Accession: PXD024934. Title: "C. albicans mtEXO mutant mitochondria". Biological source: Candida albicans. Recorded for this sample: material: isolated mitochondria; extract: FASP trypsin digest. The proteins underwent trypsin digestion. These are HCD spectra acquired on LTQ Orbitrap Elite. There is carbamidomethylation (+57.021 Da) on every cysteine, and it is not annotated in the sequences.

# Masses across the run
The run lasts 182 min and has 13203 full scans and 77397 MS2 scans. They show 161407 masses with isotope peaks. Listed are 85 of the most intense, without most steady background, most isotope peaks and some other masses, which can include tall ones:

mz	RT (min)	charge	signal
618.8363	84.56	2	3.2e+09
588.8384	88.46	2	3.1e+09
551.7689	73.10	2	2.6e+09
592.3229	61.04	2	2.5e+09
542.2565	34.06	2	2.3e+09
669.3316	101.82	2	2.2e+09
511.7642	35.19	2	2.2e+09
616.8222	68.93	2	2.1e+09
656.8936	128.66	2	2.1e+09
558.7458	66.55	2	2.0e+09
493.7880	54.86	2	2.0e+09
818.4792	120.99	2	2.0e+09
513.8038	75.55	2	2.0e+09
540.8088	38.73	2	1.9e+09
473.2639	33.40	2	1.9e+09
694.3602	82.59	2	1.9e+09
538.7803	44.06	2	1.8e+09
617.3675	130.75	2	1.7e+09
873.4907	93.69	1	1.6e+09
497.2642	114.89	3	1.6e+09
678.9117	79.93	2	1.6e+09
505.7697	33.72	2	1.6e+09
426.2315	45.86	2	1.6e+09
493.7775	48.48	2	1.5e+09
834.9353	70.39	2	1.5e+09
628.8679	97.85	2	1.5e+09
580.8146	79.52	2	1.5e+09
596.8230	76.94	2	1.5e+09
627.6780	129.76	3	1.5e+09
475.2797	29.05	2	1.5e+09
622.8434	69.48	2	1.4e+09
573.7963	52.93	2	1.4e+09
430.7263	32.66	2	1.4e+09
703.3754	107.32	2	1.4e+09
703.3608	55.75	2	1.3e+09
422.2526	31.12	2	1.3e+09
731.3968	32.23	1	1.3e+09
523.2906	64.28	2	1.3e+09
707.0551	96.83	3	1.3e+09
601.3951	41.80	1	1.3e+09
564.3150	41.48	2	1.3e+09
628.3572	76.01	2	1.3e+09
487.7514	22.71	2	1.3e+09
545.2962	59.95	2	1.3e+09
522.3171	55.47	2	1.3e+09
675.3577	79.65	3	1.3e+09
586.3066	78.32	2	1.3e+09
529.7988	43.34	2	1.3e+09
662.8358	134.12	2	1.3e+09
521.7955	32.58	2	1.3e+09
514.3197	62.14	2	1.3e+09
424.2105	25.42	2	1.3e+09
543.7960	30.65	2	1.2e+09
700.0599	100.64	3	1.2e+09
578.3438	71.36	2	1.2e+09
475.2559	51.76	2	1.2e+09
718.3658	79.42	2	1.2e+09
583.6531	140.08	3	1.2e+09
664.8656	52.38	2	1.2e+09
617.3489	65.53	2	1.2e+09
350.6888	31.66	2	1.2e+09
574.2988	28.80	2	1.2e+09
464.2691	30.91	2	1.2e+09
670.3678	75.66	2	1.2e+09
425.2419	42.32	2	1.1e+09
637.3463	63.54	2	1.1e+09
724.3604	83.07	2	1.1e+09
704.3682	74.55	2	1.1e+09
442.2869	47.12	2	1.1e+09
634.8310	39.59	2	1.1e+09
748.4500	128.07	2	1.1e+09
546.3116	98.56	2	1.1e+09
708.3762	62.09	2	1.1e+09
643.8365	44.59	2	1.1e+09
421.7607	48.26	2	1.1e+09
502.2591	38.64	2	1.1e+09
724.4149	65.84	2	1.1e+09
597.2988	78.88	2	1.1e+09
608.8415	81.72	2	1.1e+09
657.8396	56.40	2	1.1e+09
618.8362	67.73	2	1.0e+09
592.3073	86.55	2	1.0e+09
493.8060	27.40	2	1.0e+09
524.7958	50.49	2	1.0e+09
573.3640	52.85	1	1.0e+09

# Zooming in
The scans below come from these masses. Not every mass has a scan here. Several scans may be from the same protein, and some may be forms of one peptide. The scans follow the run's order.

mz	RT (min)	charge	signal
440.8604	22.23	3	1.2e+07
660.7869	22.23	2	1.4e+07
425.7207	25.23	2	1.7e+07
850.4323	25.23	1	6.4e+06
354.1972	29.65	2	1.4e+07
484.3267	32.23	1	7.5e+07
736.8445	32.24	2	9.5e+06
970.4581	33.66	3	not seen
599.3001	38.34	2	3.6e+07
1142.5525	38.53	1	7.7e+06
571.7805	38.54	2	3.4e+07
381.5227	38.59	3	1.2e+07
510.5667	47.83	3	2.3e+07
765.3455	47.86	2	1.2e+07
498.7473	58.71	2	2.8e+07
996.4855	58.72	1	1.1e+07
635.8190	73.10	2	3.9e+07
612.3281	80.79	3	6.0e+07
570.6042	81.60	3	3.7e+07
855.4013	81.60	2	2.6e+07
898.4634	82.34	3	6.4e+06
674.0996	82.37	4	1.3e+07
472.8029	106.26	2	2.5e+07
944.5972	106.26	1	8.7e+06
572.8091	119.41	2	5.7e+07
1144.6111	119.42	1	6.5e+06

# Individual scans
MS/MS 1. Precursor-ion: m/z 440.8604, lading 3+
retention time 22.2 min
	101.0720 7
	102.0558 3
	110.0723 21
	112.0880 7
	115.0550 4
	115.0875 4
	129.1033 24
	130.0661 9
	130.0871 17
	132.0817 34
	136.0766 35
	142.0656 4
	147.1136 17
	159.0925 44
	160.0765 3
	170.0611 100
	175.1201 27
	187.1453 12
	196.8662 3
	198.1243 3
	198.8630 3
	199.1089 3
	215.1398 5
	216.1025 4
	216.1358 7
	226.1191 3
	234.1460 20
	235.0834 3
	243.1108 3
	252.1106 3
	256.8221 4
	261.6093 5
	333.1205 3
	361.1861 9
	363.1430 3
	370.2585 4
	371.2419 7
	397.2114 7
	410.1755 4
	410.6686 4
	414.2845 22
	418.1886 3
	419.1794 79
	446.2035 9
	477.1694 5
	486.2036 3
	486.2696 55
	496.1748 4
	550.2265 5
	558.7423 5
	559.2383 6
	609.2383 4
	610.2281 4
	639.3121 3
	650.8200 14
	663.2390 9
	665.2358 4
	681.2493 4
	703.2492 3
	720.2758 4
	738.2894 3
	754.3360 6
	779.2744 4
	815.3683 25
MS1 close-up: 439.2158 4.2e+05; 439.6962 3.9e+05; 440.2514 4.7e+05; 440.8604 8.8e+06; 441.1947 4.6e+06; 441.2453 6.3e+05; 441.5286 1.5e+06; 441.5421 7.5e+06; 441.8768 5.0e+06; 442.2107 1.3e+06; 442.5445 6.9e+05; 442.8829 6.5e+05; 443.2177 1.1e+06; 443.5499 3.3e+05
Peak identities:
147.1136,y1
234.1460,y2
397.2114,y3
199.1089,y3^2
639.3121,y5
754.3360,y6
446.2035,y7^2
129.1033,y1-18
130.0871,y1-17
216.1358,y2-18
558.7423,y9-18^2
559.2383,y9-17^2
665.2358,b5-17
333.1205,b5-17^2
779.2744,b6-17
101.0720,immonium Q
102.0558,immonium E
110.0723,immonium H
136.0766,immonium Y
159.0925,immonium W
Proposed peptide: WENHDNQYSK
Reliability: secure

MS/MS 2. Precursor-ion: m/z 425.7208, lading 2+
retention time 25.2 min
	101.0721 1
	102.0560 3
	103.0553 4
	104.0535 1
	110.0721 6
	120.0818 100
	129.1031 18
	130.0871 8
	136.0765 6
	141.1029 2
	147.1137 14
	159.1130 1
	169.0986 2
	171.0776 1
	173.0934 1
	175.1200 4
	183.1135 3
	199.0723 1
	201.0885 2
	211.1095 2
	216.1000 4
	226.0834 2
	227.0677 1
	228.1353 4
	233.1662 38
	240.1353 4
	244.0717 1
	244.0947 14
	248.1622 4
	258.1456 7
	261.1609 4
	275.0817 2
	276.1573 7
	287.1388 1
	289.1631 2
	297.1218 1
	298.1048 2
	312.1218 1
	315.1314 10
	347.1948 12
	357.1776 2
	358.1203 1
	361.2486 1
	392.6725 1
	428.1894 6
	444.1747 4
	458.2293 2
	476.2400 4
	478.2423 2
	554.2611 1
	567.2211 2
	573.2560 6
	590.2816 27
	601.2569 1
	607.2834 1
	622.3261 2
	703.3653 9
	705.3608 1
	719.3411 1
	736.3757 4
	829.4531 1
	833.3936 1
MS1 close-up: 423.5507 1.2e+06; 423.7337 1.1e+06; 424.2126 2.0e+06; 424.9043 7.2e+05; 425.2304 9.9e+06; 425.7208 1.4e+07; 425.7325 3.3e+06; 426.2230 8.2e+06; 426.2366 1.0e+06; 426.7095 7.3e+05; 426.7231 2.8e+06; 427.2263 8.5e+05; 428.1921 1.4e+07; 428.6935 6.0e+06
Peak identities:
147.1137,y1
276.1573,y2
347.1948,y3
476.2400,y4
590.2816,y5
703.3653,y6
261.1609,b2
129.1031,y1-18
130.0871,y1-17
258.1456,y2-18
458.2293,y4-18
573.2560,y5-17
233.1662,a2
173.0934,int(EA-28)
201.0885,int(EA)
216.1000,int(NE-28)
226.0834,int(NE-18)
228.1353,int(IN)
244.0947,int(NE)
297.1218,int(NEA-18)
315.1314,int(NEA)
357.1776,int(INE)
444.1747,int(NEAE)
102.0560,immonium E
120.0818,immonium F
Proposed peptide: FINEAEK
Reliability: secure

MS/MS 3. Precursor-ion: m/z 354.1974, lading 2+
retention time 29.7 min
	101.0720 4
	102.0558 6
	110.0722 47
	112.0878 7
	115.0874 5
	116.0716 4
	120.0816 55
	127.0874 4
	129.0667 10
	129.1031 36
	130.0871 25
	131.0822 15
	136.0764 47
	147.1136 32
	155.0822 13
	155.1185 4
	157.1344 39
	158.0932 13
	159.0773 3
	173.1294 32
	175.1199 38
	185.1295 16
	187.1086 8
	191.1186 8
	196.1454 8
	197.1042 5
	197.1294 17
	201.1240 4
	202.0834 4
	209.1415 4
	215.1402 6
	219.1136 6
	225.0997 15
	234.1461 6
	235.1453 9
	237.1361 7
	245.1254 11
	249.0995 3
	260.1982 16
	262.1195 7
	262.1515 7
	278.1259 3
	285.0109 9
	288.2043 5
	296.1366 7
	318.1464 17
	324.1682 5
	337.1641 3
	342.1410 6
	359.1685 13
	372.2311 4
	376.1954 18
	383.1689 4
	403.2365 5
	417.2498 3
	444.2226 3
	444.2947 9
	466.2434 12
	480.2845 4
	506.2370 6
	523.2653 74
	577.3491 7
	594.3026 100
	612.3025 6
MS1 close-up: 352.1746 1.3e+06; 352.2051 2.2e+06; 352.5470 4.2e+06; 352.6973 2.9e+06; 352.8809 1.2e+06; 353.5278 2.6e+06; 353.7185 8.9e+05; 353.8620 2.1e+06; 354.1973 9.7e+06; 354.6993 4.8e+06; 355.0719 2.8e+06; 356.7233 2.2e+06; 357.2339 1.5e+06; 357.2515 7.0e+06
Peak identities: none
Proposed peptide: no peptide assigned

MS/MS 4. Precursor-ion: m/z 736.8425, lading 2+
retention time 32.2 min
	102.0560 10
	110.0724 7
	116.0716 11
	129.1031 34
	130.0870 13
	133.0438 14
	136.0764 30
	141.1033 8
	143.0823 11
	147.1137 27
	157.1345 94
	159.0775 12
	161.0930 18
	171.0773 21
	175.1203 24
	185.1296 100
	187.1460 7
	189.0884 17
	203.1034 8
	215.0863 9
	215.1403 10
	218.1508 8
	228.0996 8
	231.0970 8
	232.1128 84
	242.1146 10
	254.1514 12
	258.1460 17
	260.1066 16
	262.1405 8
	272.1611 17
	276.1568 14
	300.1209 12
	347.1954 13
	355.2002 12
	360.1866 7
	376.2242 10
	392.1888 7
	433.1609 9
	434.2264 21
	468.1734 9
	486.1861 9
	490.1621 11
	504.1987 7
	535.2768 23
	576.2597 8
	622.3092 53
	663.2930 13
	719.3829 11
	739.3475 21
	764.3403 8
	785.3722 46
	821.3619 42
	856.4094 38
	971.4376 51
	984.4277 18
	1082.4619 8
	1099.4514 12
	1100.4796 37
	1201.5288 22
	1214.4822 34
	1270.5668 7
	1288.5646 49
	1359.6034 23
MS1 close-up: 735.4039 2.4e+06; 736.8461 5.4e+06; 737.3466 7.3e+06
Peak identities:
147.1137,y1
276.1568,y2
347.1954,y3
434.2264,y4
535.2768,y5
622.3092,y6
785.3722,y7
856.4094,y8
971.4376,y9
1100.4796,y10
1201.5288,y11
1288.5646,y12
1359.6034,y13
185.1296,b2
272.1611,b3
129.1031,y1-18
130.0870,y1-17
258.1460,y2-18
1082.4619,y10-18
254.1514,b3-18
355.2002,b4-18
157.1345,a2
159.0775,int(AS)
161.0930,int(ST-28)
171.0773,int(ST-18)
189.0884,int(ST)
203.1034,int(TE-28)
231.0970,int(TE)
433.1609,int(STED)
102.0560,immonium E
136.0764,immonium Y
Proposed peptide: IASTEDAYSTSAEK
Reliability: secure
Another precursor seems to contribute: CVDDYGTSGCSPR (2+, m/z 737.29): y1 175.1203, b2 260.1066, b4 490.1621, y5 576.2597, y6 663.2930, y7 764.3403, y8 821.3619, y9 984.4277, y10 1099.4514, y11 1214.4822

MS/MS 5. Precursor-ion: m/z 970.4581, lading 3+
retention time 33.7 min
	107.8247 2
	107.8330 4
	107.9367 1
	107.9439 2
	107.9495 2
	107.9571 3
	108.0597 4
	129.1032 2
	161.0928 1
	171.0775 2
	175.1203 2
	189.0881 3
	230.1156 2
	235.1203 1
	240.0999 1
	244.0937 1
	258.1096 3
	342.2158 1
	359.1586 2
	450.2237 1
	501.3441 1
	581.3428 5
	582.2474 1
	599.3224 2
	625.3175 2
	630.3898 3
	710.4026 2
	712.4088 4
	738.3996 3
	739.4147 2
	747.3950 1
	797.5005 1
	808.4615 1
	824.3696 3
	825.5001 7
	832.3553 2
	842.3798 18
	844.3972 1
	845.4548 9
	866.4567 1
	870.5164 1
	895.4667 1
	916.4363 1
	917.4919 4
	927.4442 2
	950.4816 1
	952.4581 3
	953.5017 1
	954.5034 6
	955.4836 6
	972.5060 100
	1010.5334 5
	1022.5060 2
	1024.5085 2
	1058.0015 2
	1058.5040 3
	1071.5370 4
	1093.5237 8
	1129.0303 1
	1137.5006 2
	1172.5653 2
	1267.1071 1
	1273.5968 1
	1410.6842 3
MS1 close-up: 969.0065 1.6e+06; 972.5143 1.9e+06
Peak identities:
450.2237,y4
747.3950,y7
1410.6842,y14
1058.0015,y21^2
1093.5237,y22^2
1129.0303,y23^2
1172.5653,y24^2
189.0881,b2
1273.5968,b27^2
129.1032,y1-18
1071.5370,y11-18
171.0775,b2-18
258.1096,b3-18
359.1586,b4-18
161.0928,a2
1058.5040,y21^2 13C
Proposed peptide: STSTSTSAATDTTNTAPSHSGPTPVTSSEK selected as M+1
Reliability: probable

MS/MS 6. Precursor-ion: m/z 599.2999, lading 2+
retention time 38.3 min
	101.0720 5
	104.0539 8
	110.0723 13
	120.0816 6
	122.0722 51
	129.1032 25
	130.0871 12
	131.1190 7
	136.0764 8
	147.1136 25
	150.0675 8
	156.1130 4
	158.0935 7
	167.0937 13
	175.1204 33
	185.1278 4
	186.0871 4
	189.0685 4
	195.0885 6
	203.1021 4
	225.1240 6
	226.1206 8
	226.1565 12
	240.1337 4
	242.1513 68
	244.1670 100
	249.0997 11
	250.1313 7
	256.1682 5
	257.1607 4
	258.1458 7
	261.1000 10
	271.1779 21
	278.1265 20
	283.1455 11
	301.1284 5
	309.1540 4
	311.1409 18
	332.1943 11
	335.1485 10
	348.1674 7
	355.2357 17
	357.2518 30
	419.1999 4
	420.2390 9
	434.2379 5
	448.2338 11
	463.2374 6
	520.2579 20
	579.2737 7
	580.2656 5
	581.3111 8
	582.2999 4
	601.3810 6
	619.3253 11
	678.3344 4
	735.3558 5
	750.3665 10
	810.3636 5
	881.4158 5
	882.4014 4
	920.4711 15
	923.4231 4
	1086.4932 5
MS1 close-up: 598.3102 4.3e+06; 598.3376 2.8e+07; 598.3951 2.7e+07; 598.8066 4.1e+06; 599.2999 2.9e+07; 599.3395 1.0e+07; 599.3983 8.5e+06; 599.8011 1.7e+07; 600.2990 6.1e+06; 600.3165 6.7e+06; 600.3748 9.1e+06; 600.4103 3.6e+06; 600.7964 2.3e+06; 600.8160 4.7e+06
Peak identities:
175.1204,y1
810.3636,y7
881.4158,y8
203.1021,b2
158.0935,y1-17
136.0764,immonium Y
Proposed peptide: TTIATYAGENR selected as M+1
Reliability: outside chance

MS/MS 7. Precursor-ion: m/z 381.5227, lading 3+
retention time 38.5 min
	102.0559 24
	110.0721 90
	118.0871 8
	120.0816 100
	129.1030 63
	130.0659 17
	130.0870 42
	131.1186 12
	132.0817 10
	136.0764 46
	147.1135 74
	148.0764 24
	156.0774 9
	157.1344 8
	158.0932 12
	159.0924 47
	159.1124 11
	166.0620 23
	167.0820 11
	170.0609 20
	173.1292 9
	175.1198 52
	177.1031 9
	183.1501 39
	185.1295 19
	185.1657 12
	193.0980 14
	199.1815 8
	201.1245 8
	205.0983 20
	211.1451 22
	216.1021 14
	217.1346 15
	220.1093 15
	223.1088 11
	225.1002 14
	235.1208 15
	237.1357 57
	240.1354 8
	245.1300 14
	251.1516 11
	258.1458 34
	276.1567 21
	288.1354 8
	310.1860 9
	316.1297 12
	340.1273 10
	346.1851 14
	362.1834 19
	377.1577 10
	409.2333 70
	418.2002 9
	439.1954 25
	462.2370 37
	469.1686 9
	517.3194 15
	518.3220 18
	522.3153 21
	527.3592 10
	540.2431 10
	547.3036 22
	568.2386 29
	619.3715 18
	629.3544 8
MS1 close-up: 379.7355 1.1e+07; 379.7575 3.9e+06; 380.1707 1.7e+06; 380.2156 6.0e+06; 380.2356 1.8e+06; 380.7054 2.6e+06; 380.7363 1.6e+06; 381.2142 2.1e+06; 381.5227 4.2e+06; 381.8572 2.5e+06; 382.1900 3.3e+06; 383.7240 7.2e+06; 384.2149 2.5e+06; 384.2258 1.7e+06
Peak identities:
147.1135,y1
276.1567,y2
462.2370,y3
237.1357,b2
439.1954,b4
568.2386,b5
129.1030,y1-18
130.0870,y1-17
258.1458,y2-18
223.1088,y3-17^2
540.2431,a5
340.1273,int(HSD)
469.1686,int(HSDE)
102.0559,immonium E
110.0721,immonium H
159.0924,immonium W
Proposed peptide: VHSDELWEK
Reliability: secure

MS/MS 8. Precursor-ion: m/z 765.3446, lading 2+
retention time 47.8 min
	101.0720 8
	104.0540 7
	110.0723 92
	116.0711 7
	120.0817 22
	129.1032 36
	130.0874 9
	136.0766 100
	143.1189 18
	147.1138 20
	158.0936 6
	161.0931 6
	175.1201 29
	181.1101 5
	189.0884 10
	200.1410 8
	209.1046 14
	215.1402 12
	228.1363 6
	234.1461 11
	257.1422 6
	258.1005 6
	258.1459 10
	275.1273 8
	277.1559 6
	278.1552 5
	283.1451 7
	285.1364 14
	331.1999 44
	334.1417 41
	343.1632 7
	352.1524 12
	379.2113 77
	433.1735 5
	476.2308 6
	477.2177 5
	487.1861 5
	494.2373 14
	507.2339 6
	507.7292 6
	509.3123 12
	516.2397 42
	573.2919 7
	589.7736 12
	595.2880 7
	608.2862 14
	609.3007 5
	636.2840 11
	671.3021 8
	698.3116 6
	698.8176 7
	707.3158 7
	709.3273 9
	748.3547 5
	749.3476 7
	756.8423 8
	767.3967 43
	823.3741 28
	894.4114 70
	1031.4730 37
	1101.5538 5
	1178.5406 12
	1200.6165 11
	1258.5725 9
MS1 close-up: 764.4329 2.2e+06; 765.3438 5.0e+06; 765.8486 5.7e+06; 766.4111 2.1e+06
Peak identities:
175.1201,y1
379.2113,y3
494.2373,y4
595.2880,y5
709.3273,y6
823.3741,y7
894.4114,y8
1031.4730,y9
516.2397,y9^2
1178.5406,y10
589.7736,y10^2
671.3021,y11^2
189.0884,b2
352.1524,b3
636.2840,b5
707.3158,b6
158.0936,y1-17
476.2308,y4-18
507.2339,y9-18^2
507.7292,y9-17^2
334.1417,b3-18
161.0931,a2
608.2862,a5
181.1101,int(HA-28)
209.1046,int(HA)
257.1422,int(FH-28)
285.1364,int(FH)
110.0723,immonium H
120.0817,immonium F
136.0766,immonium Y
Proposed peptide: STYFHANNTN(+0.98)GFR
Reliability: secure

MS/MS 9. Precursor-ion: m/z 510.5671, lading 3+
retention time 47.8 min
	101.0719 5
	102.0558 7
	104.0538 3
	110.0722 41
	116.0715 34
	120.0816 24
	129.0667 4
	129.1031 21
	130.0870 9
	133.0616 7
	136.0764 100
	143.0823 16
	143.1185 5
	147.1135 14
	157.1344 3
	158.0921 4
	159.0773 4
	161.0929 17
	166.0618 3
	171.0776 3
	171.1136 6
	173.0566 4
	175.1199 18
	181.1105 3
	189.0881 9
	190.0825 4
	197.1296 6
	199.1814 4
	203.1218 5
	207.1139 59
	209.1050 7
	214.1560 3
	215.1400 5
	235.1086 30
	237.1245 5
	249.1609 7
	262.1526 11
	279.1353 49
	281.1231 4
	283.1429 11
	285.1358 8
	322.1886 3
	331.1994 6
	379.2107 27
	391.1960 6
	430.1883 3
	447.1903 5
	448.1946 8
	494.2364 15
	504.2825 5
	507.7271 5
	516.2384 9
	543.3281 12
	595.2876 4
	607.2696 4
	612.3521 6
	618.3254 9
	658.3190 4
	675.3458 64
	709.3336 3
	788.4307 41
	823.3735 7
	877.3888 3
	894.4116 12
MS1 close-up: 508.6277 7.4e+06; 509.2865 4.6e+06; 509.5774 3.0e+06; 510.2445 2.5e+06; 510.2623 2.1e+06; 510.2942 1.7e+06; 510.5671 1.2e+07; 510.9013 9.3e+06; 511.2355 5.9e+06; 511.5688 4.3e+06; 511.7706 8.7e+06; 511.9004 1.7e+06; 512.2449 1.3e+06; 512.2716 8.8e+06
Same neutral mass as scan 8, in a different charge state and at about the same time. Shared peaks include scan 8's y1, y3, y4, y5, y6, y7, y8 and y9^2.
Peak identities:
175.1199,y1
322.1886,y2
379.2107,y3
494.2364,y4
595.2876,y5
709.3336,y6
823.3735,y7
894.4116,y8
516.2384,y9^2
189.0881,b2
158.0921,y1-17
877.3888,y8-17
507.7271,y9-17^2
171.0776,b2-18
161.0929,a2
110.0722,immonium H
120.0816,immonium F
136.0764,immonium Y
Proposed peptide: STYFHANNTN(+0.98)GFR
Reliability: secure

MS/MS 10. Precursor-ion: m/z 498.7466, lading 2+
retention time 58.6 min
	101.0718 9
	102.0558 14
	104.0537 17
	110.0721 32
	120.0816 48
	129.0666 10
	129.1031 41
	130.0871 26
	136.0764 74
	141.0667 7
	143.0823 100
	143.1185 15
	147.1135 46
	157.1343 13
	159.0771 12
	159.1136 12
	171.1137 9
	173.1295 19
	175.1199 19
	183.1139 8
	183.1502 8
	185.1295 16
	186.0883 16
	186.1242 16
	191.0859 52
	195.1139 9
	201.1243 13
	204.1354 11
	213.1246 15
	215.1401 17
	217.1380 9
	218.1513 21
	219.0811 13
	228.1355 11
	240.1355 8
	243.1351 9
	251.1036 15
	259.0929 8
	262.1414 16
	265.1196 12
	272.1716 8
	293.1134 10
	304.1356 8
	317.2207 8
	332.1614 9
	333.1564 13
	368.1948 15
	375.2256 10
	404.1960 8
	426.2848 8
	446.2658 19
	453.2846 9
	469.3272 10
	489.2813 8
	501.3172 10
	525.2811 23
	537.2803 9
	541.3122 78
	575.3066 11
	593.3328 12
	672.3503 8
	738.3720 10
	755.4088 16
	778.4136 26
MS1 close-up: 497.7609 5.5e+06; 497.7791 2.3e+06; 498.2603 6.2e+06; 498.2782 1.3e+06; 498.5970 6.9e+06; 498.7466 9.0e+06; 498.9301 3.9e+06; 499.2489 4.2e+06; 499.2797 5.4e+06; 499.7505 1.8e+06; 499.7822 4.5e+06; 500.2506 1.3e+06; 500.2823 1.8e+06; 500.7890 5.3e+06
Peak identities:
147.1135,y1
262.1414,y2
375.2256,y3
446.2658,y4
593.3328,y5
778.4136,y7
219.0811,b2
129.1031,y1-18
130.0871,y1-17
191.0859,a2
333.1564,int(GQF)
404.1960,int(GQFA)
101.0718,immonium Q
104.0537,immonium M
120.0816,immonium F
Proposed peptide: SMGQFALDK
Reliability: secure

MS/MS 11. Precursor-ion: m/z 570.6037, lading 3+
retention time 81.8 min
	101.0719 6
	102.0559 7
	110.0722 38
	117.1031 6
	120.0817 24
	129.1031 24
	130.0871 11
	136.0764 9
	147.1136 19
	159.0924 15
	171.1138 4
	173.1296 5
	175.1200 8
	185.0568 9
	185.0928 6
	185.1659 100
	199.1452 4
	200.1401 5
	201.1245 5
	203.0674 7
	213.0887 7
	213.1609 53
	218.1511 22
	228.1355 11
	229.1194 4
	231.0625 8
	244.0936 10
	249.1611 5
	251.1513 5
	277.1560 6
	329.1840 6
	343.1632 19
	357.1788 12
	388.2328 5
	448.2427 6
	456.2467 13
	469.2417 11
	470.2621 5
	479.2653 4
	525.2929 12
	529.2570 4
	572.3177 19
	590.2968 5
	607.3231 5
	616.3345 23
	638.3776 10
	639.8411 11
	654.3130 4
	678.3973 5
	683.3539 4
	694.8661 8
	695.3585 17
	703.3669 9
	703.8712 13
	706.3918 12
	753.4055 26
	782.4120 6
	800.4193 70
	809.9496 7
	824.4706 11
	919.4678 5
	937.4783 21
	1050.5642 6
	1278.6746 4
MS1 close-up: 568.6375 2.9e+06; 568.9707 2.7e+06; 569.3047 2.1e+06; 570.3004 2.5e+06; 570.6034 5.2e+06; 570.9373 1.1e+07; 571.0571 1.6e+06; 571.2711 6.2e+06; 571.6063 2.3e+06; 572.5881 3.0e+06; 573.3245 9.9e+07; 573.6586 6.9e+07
Peak identities:
175.1200,y1
388.2328,y3
525.2929,y4
638.3776,y5
683.3539,y11^2
231.0625,b2
203.0674,a2
102.0559,immonium E
110.0722,immonium H
159.0924,immonium W
Proposed peptide: DDNPDESIWLHNVR
Reliability: probable

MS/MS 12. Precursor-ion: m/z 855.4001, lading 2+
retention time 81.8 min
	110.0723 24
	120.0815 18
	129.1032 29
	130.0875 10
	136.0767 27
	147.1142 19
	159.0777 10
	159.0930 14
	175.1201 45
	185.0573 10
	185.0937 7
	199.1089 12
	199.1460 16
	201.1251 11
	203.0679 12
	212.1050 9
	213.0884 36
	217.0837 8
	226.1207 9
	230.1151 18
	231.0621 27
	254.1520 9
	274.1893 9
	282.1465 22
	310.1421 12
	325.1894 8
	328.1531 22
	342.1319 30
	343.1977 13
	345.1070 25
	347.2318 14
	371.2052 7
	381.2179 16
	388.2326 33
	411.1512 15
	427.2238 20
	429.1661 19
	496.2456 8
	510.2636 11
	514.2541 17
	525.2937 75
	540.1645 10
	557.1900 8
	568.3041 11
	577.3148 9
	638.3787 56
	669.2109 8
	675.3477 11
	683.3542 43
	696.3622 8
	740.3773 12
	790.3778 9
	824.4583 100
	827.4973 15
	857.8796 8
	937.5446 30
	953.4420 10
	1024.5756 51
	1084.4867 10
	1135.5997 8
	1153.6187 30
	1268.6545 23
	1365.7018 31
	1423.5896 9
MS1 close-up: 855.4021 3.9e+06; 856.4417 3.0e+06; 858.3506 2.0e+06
The same neutral mass as scan 11, at another charge and at about the same time. The peaks in common include that scan's b2, y1, y3, y4, y5 and y11^2.
Peak identities:
175.1201,y1
274.1893,y2
388.2326,y3
525.2937,y4
638.3787,y5
824.4583,y6
937.5446,y7
1024.5756,y8
1153.6187,y9
577.3148,y9^2
1268.6545,y10
1365.7018,y11
683.3542,y11^2
740.3773,y12^2
231.0621,b2
345.1070,b3
557.1900,b5
371.2052,y3-17
1135.5997,y9-18
568.3041,y9-18^2
540.1645,b5-17
669.2109,b6-17
203.0679,a2
185.0937,int(PD-28)
201.1251,int(SI)
212.1050,int(NP)
213.0884,int(PD)
217.0837,int(ES)
342.1319,int(PDE)
429.1661,int(PDES)
110.0723,immonium H
159.0930,immonium W
Proposed peptide: DDNPDESIWLHNVR
Reliability: secure

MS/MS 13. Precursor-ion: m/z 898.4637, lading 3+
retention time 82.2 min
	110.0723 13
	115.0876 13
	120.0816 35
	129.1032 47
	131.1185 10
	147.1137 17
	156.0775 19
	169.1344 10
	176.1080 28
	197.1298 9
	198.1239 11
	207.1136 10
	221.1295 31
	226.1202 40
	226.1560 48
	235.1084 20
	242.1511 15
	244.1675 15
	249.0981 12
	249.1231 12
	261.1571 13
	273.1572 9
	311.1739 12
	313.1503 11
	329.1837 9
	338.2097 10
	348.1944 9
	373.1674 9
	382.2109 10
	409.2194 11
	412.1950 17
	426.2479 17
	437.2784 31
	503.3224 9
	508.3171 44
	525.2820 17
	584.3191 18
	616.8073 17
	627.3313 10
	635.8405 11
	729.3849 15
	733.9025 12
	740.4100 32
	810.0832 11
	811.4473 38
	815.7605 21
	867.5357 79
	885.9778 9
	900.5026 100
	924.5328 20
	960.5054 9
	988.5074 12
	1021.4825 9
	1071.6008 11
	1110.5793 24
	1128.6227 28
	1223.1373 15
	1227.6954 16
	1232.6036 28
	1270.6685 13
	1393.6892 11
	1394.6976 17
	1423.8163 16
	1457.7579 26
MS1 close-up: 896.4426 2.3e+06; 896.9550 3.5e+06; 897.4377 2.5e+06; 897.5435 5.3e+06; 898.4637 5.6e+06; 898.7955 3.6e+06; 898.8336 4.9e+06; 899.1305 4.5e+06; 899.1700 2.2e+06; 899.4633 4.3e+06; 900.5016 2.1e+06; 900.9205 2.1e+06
Peak identities:
147.1137,y1
503.3224,y4
1232.6036,y11
616.8073,y11^2
1457.7579,y13
729.3849,y13^2
1110.5793,y20^2
1223.1373,y22^2
815.7605,y22^3
249.1231,b2
129.1032,y1-18
221.1295,a2
120.0816,immonium F
Proposed peptide: FTPQSTLNFTVPKPTAETDDKVEK
Reliability: probable

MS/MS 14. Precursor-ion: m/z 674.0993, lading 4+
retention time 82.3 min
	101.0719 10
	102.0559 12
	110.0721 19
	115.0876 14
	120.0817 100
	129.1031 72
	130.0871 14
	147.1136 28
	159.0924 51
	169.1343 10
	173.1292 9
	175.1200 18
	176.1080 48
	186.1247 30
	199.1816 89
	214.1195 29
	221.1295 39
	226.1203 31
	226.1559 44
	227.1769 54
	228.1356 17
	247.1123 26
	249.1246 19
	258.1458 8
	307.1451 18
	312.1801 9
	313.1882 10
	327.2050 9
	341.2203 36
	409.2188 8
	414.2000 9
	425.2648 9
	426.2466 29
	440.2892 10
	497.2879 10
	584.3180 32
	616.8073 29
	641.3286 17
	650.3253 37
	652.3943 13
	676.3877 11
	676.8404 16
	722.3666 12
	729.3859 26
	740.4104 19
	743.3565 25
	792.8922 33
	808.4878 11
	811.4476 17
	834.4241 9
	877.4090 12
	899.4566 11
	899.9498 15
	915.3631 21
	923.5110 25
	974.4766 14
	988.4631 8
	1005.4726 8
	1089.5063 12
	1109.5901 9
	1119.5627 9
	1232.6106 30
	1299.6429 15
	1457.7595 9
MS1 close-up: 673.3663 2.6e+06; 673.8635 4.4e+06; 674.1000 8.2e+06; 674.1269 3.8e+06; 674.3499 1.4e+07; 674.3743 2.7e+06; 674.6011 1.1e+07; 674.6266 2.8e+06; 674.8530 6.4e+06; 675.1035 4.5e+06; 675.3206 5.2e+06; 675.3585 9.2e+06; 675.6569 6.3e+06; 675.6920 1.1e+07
Same neutral mass as scan 13, at another charge and at about the same time. The peaks in common include that scan's b2, y1, y11, y11^2, y13 and y13^2.
Peak identities:
147.1136,y1
834.4241,y7
1232.6106,y11
616.8073,y11^2
1457.7595,y13
729.3859,y13^2
249.1246,b2
129.1031,y1-18
130.0871,y1-17
258.1458,y2-18
1119.5627,b10-18
221.1295,a2
327.2050,int(KPT)
414.2000,int(TPQS)
641.3286,int(PQSTLN)
101.0719,immonium Q
102.0559,immonium E
120.0817,immonium F
Proposed peptide: FTPQSTLNFTVPKPTAETDDKVEK
Reliability: uncertain

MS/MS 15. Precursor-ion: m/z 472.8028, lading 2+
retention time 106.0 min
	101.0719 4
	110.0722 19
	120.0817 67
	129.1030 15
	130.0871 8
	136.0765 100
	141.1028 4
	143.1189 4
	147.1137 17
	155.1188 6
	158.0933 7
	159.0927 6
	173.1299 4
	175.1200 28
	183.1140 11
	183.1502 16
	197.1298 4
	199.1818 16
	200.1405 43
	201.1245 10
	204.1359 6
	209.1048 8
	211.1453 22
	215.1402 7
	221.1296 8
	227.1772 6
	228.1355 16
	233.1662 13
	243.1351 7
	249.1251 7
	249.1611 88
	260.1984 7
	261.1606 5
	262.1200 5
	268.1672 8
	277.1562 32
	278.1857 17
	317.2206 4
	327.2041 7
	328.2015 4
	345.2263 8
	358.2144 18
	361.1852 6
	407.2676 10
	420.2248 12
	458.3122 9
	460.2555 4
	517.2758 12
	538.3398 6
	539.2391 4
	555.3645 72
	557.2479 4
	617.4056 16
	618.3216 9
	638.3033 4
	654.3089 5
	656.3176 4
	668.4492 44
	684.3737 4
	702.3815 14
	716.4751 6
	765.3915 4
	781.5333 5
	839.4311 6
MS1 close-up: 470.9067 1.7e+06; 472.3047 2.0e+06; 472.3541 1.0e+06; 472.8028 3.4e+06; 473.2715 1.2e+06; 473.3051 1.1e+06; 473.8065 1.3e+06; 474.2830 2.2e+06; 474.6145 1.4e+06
Peak identities:
175.1200,y1
345.2263,y3
458.3122,y4
555.3645,y5
278.1857,y5^2
668.4492,y6
781.5333,y7
277.1562,b2
158.0933,y1-17
328.2015,y3-17
538.3398,y5-17
249.1611,a2
183.1502,int(LP-28)
199.1818,int(IL-28)
211.1453,int(LP)
227.1772,int(IL)
268.1672,int(PLG)
136.0765,immonium Y
Proposed peptide: YILPLGLR
Reliability: secure

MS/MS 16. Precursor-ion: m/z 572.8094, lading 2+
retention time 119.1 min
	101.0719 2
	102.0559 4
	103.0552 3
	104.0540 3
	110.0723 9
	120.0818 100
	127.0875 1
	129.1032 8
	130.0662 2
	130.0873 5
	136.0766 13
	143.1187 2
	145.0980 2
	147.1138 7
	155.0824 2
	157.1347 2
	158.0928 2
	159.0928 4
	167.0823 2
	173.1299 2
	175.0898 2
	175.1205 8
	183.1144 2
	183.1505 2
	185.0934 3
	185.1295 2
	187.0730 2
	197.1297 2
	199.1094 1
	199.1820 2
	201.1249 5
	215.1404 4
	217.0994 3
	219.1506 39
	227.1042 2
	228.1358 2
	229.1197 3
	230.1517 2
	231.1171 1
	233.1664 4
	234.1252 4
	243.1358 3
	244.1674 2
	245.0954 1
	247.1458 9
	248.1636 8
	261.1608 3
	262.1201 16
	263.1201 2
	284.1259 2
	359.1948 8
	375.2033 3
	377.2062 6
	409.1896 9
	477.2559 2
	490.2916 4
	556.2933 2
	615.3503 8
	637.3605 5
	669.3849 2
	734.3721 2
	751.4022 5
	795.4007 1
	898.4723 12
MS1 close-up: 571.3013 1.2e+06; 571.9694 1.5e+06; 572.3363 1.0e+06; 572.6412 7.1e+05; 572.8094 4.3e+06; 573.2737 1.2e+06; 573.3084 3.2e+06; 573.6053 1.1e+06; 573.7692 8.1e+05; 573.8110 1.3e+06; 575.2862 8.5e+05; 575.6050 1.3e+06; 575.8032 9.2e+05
Peak identities:
147.1138,y1
248.1636,y2
377.2062,y3
490.2916,y4
637.3605,y5
751.4022,y6
898.4723,y7
247.1458,b2
129.1032,y1-18
130.0873,y1-17
230.1517,y2-18
359.1948,y3-18
734.3721,y6-17
219.1506,a2
215.1404,int(IE-28)
233.1664,int(FI-28)
234.1252,int(FN-28)
243.1358,int(IE)
261.1608,int(FI)
262.1201,int(FN)
375.2033,int(NFI)
409.1896,int(FNF)
102.0559,immonium E
120.0818,immonium F
Proposed peptide: FVFNFIETK
Reliability: secure

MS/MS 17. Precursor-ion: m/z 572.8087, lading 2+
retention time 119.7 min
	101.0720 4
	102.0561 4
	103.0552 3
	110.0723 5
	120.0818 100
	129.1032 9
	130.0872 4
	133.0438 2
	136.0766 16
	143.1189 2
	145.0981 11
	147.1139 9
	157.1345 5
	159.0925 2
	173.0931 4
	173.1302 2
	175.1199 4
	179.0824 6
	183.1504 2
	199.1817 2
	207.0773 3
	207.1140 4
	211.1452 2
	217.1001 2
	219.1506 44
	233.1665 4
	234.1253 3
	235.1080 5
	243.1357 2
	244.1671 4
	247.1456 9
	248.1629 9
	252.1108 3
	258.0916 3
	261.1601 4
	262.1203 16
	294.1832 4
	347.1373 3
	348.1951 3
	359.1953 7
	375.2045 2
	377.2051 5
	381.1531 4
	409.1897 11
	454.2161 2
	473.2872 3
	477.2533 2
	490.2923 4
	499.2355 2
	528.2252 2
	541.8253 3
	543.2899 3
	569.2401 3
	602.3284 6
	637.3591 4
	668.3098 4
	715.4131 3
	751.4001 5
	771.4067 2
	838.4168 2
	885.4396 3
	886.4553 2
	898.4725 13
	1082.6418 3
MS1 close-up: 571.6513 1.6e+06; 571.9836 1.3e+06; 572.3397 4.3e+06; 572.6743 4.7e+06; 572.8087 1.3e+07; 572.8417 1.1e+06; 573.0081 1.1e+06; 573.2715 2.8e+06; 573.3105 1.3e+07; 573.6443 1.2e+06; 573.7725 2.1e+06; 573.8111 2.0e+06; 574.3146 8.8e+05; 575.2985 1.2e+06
The same precursor as scan 16. The peaks in common include scan 16's b2, y1, y2, y3, y4, y5, y6 and y7.
Peak identities:
147.1139,y1
248.1629,y2
377.2051,y3
490.2923,y4
637.3591,y5
751.4001,y6
898.4725,y7
247.1456,b2
129.1032,y1-18
130.0872,y1-17
359.1953,y3-18
219.1506,a2
233.1665,int(FI-28)
234.1253,int(FN-28)
243.1357,int(IE)
261.1601,int(FI)
262.1203,int(FN)
375.2045,int(NFI)
409.1897,int(FNF)
102.0561,immonium E
120.0818,immonium F
Proposed peptide: FVFNFIETK
Reliability: secure

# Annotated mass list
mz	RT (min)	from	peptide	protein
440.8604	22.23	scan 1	WENHDNQYSK	IST2
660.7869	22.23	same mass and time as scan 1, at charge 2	WENHDNQYSK	IST2
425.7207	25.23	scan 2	FINEAEK	IST2
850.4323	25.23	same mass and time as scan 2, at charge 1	FINEAEK	IST2
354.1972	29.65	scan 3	unassigned	-
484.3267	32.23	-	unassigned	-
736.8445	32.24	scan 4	IASTEDAYSTSAEK	IST2
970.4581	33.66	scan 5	STSTSTSAATDTTNTAPSHSGPTPVTSSEK selected as M+1	IST2
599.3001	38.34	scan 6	TTIATYAGENR selected as M+1 (only a guess)	IST2, if the peptide is right
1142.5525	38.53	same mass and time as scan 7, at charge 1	VHSDELWEK	IST2
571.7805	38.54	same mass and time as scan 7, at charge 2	VHSDELWEK	IST2
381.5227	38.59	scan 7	VHSDELWEK	IST2
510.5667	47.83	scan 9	STYFHANNTN(+0.98)GFR	IST2
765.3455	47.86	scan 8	STYFHANNTN(+0.98)GFR	IST2
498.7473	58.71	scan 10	SMGQFALDK	IST2
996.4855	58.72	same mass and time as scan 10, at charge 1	SMGQFALDK	IST2
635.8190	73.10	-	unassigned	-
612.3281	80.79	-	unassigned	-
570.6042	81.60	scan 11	DDNPDESIWLHNVR	IST2
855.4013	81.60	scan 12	DDNPDESIWLHNVR	IST2
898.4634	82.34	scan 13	FTPQSTLNFTVPKPTAETDDKVEK	IST2
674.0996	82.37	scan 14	FTPQSTLNFTVPKPTAETDDKVEK (uncertain)	IST2, if the peptide is right
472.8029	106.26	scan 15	YILPLGLR	IST2
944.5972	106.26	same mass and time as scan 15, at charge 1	YILPLGLR	IST2
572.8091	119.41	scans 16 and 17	FVFNFIETK	IST2
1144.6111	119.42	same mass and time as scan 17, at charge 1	FVFNFIETK	IST2

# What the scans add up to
- Scans 1, 2, 4, 5, 7, 8, 9, 10, 11, 12, 13, 15, 16 and 17: 11 peptides of Ist2p (IST2, A0A1D8PE41). These scans cover residues 253-265, 338-347, 442-458, 469-482, 586-594, 662-708, 805-834 and 931-937 of its 953 residues. Scans 6 and 14 may belong here too.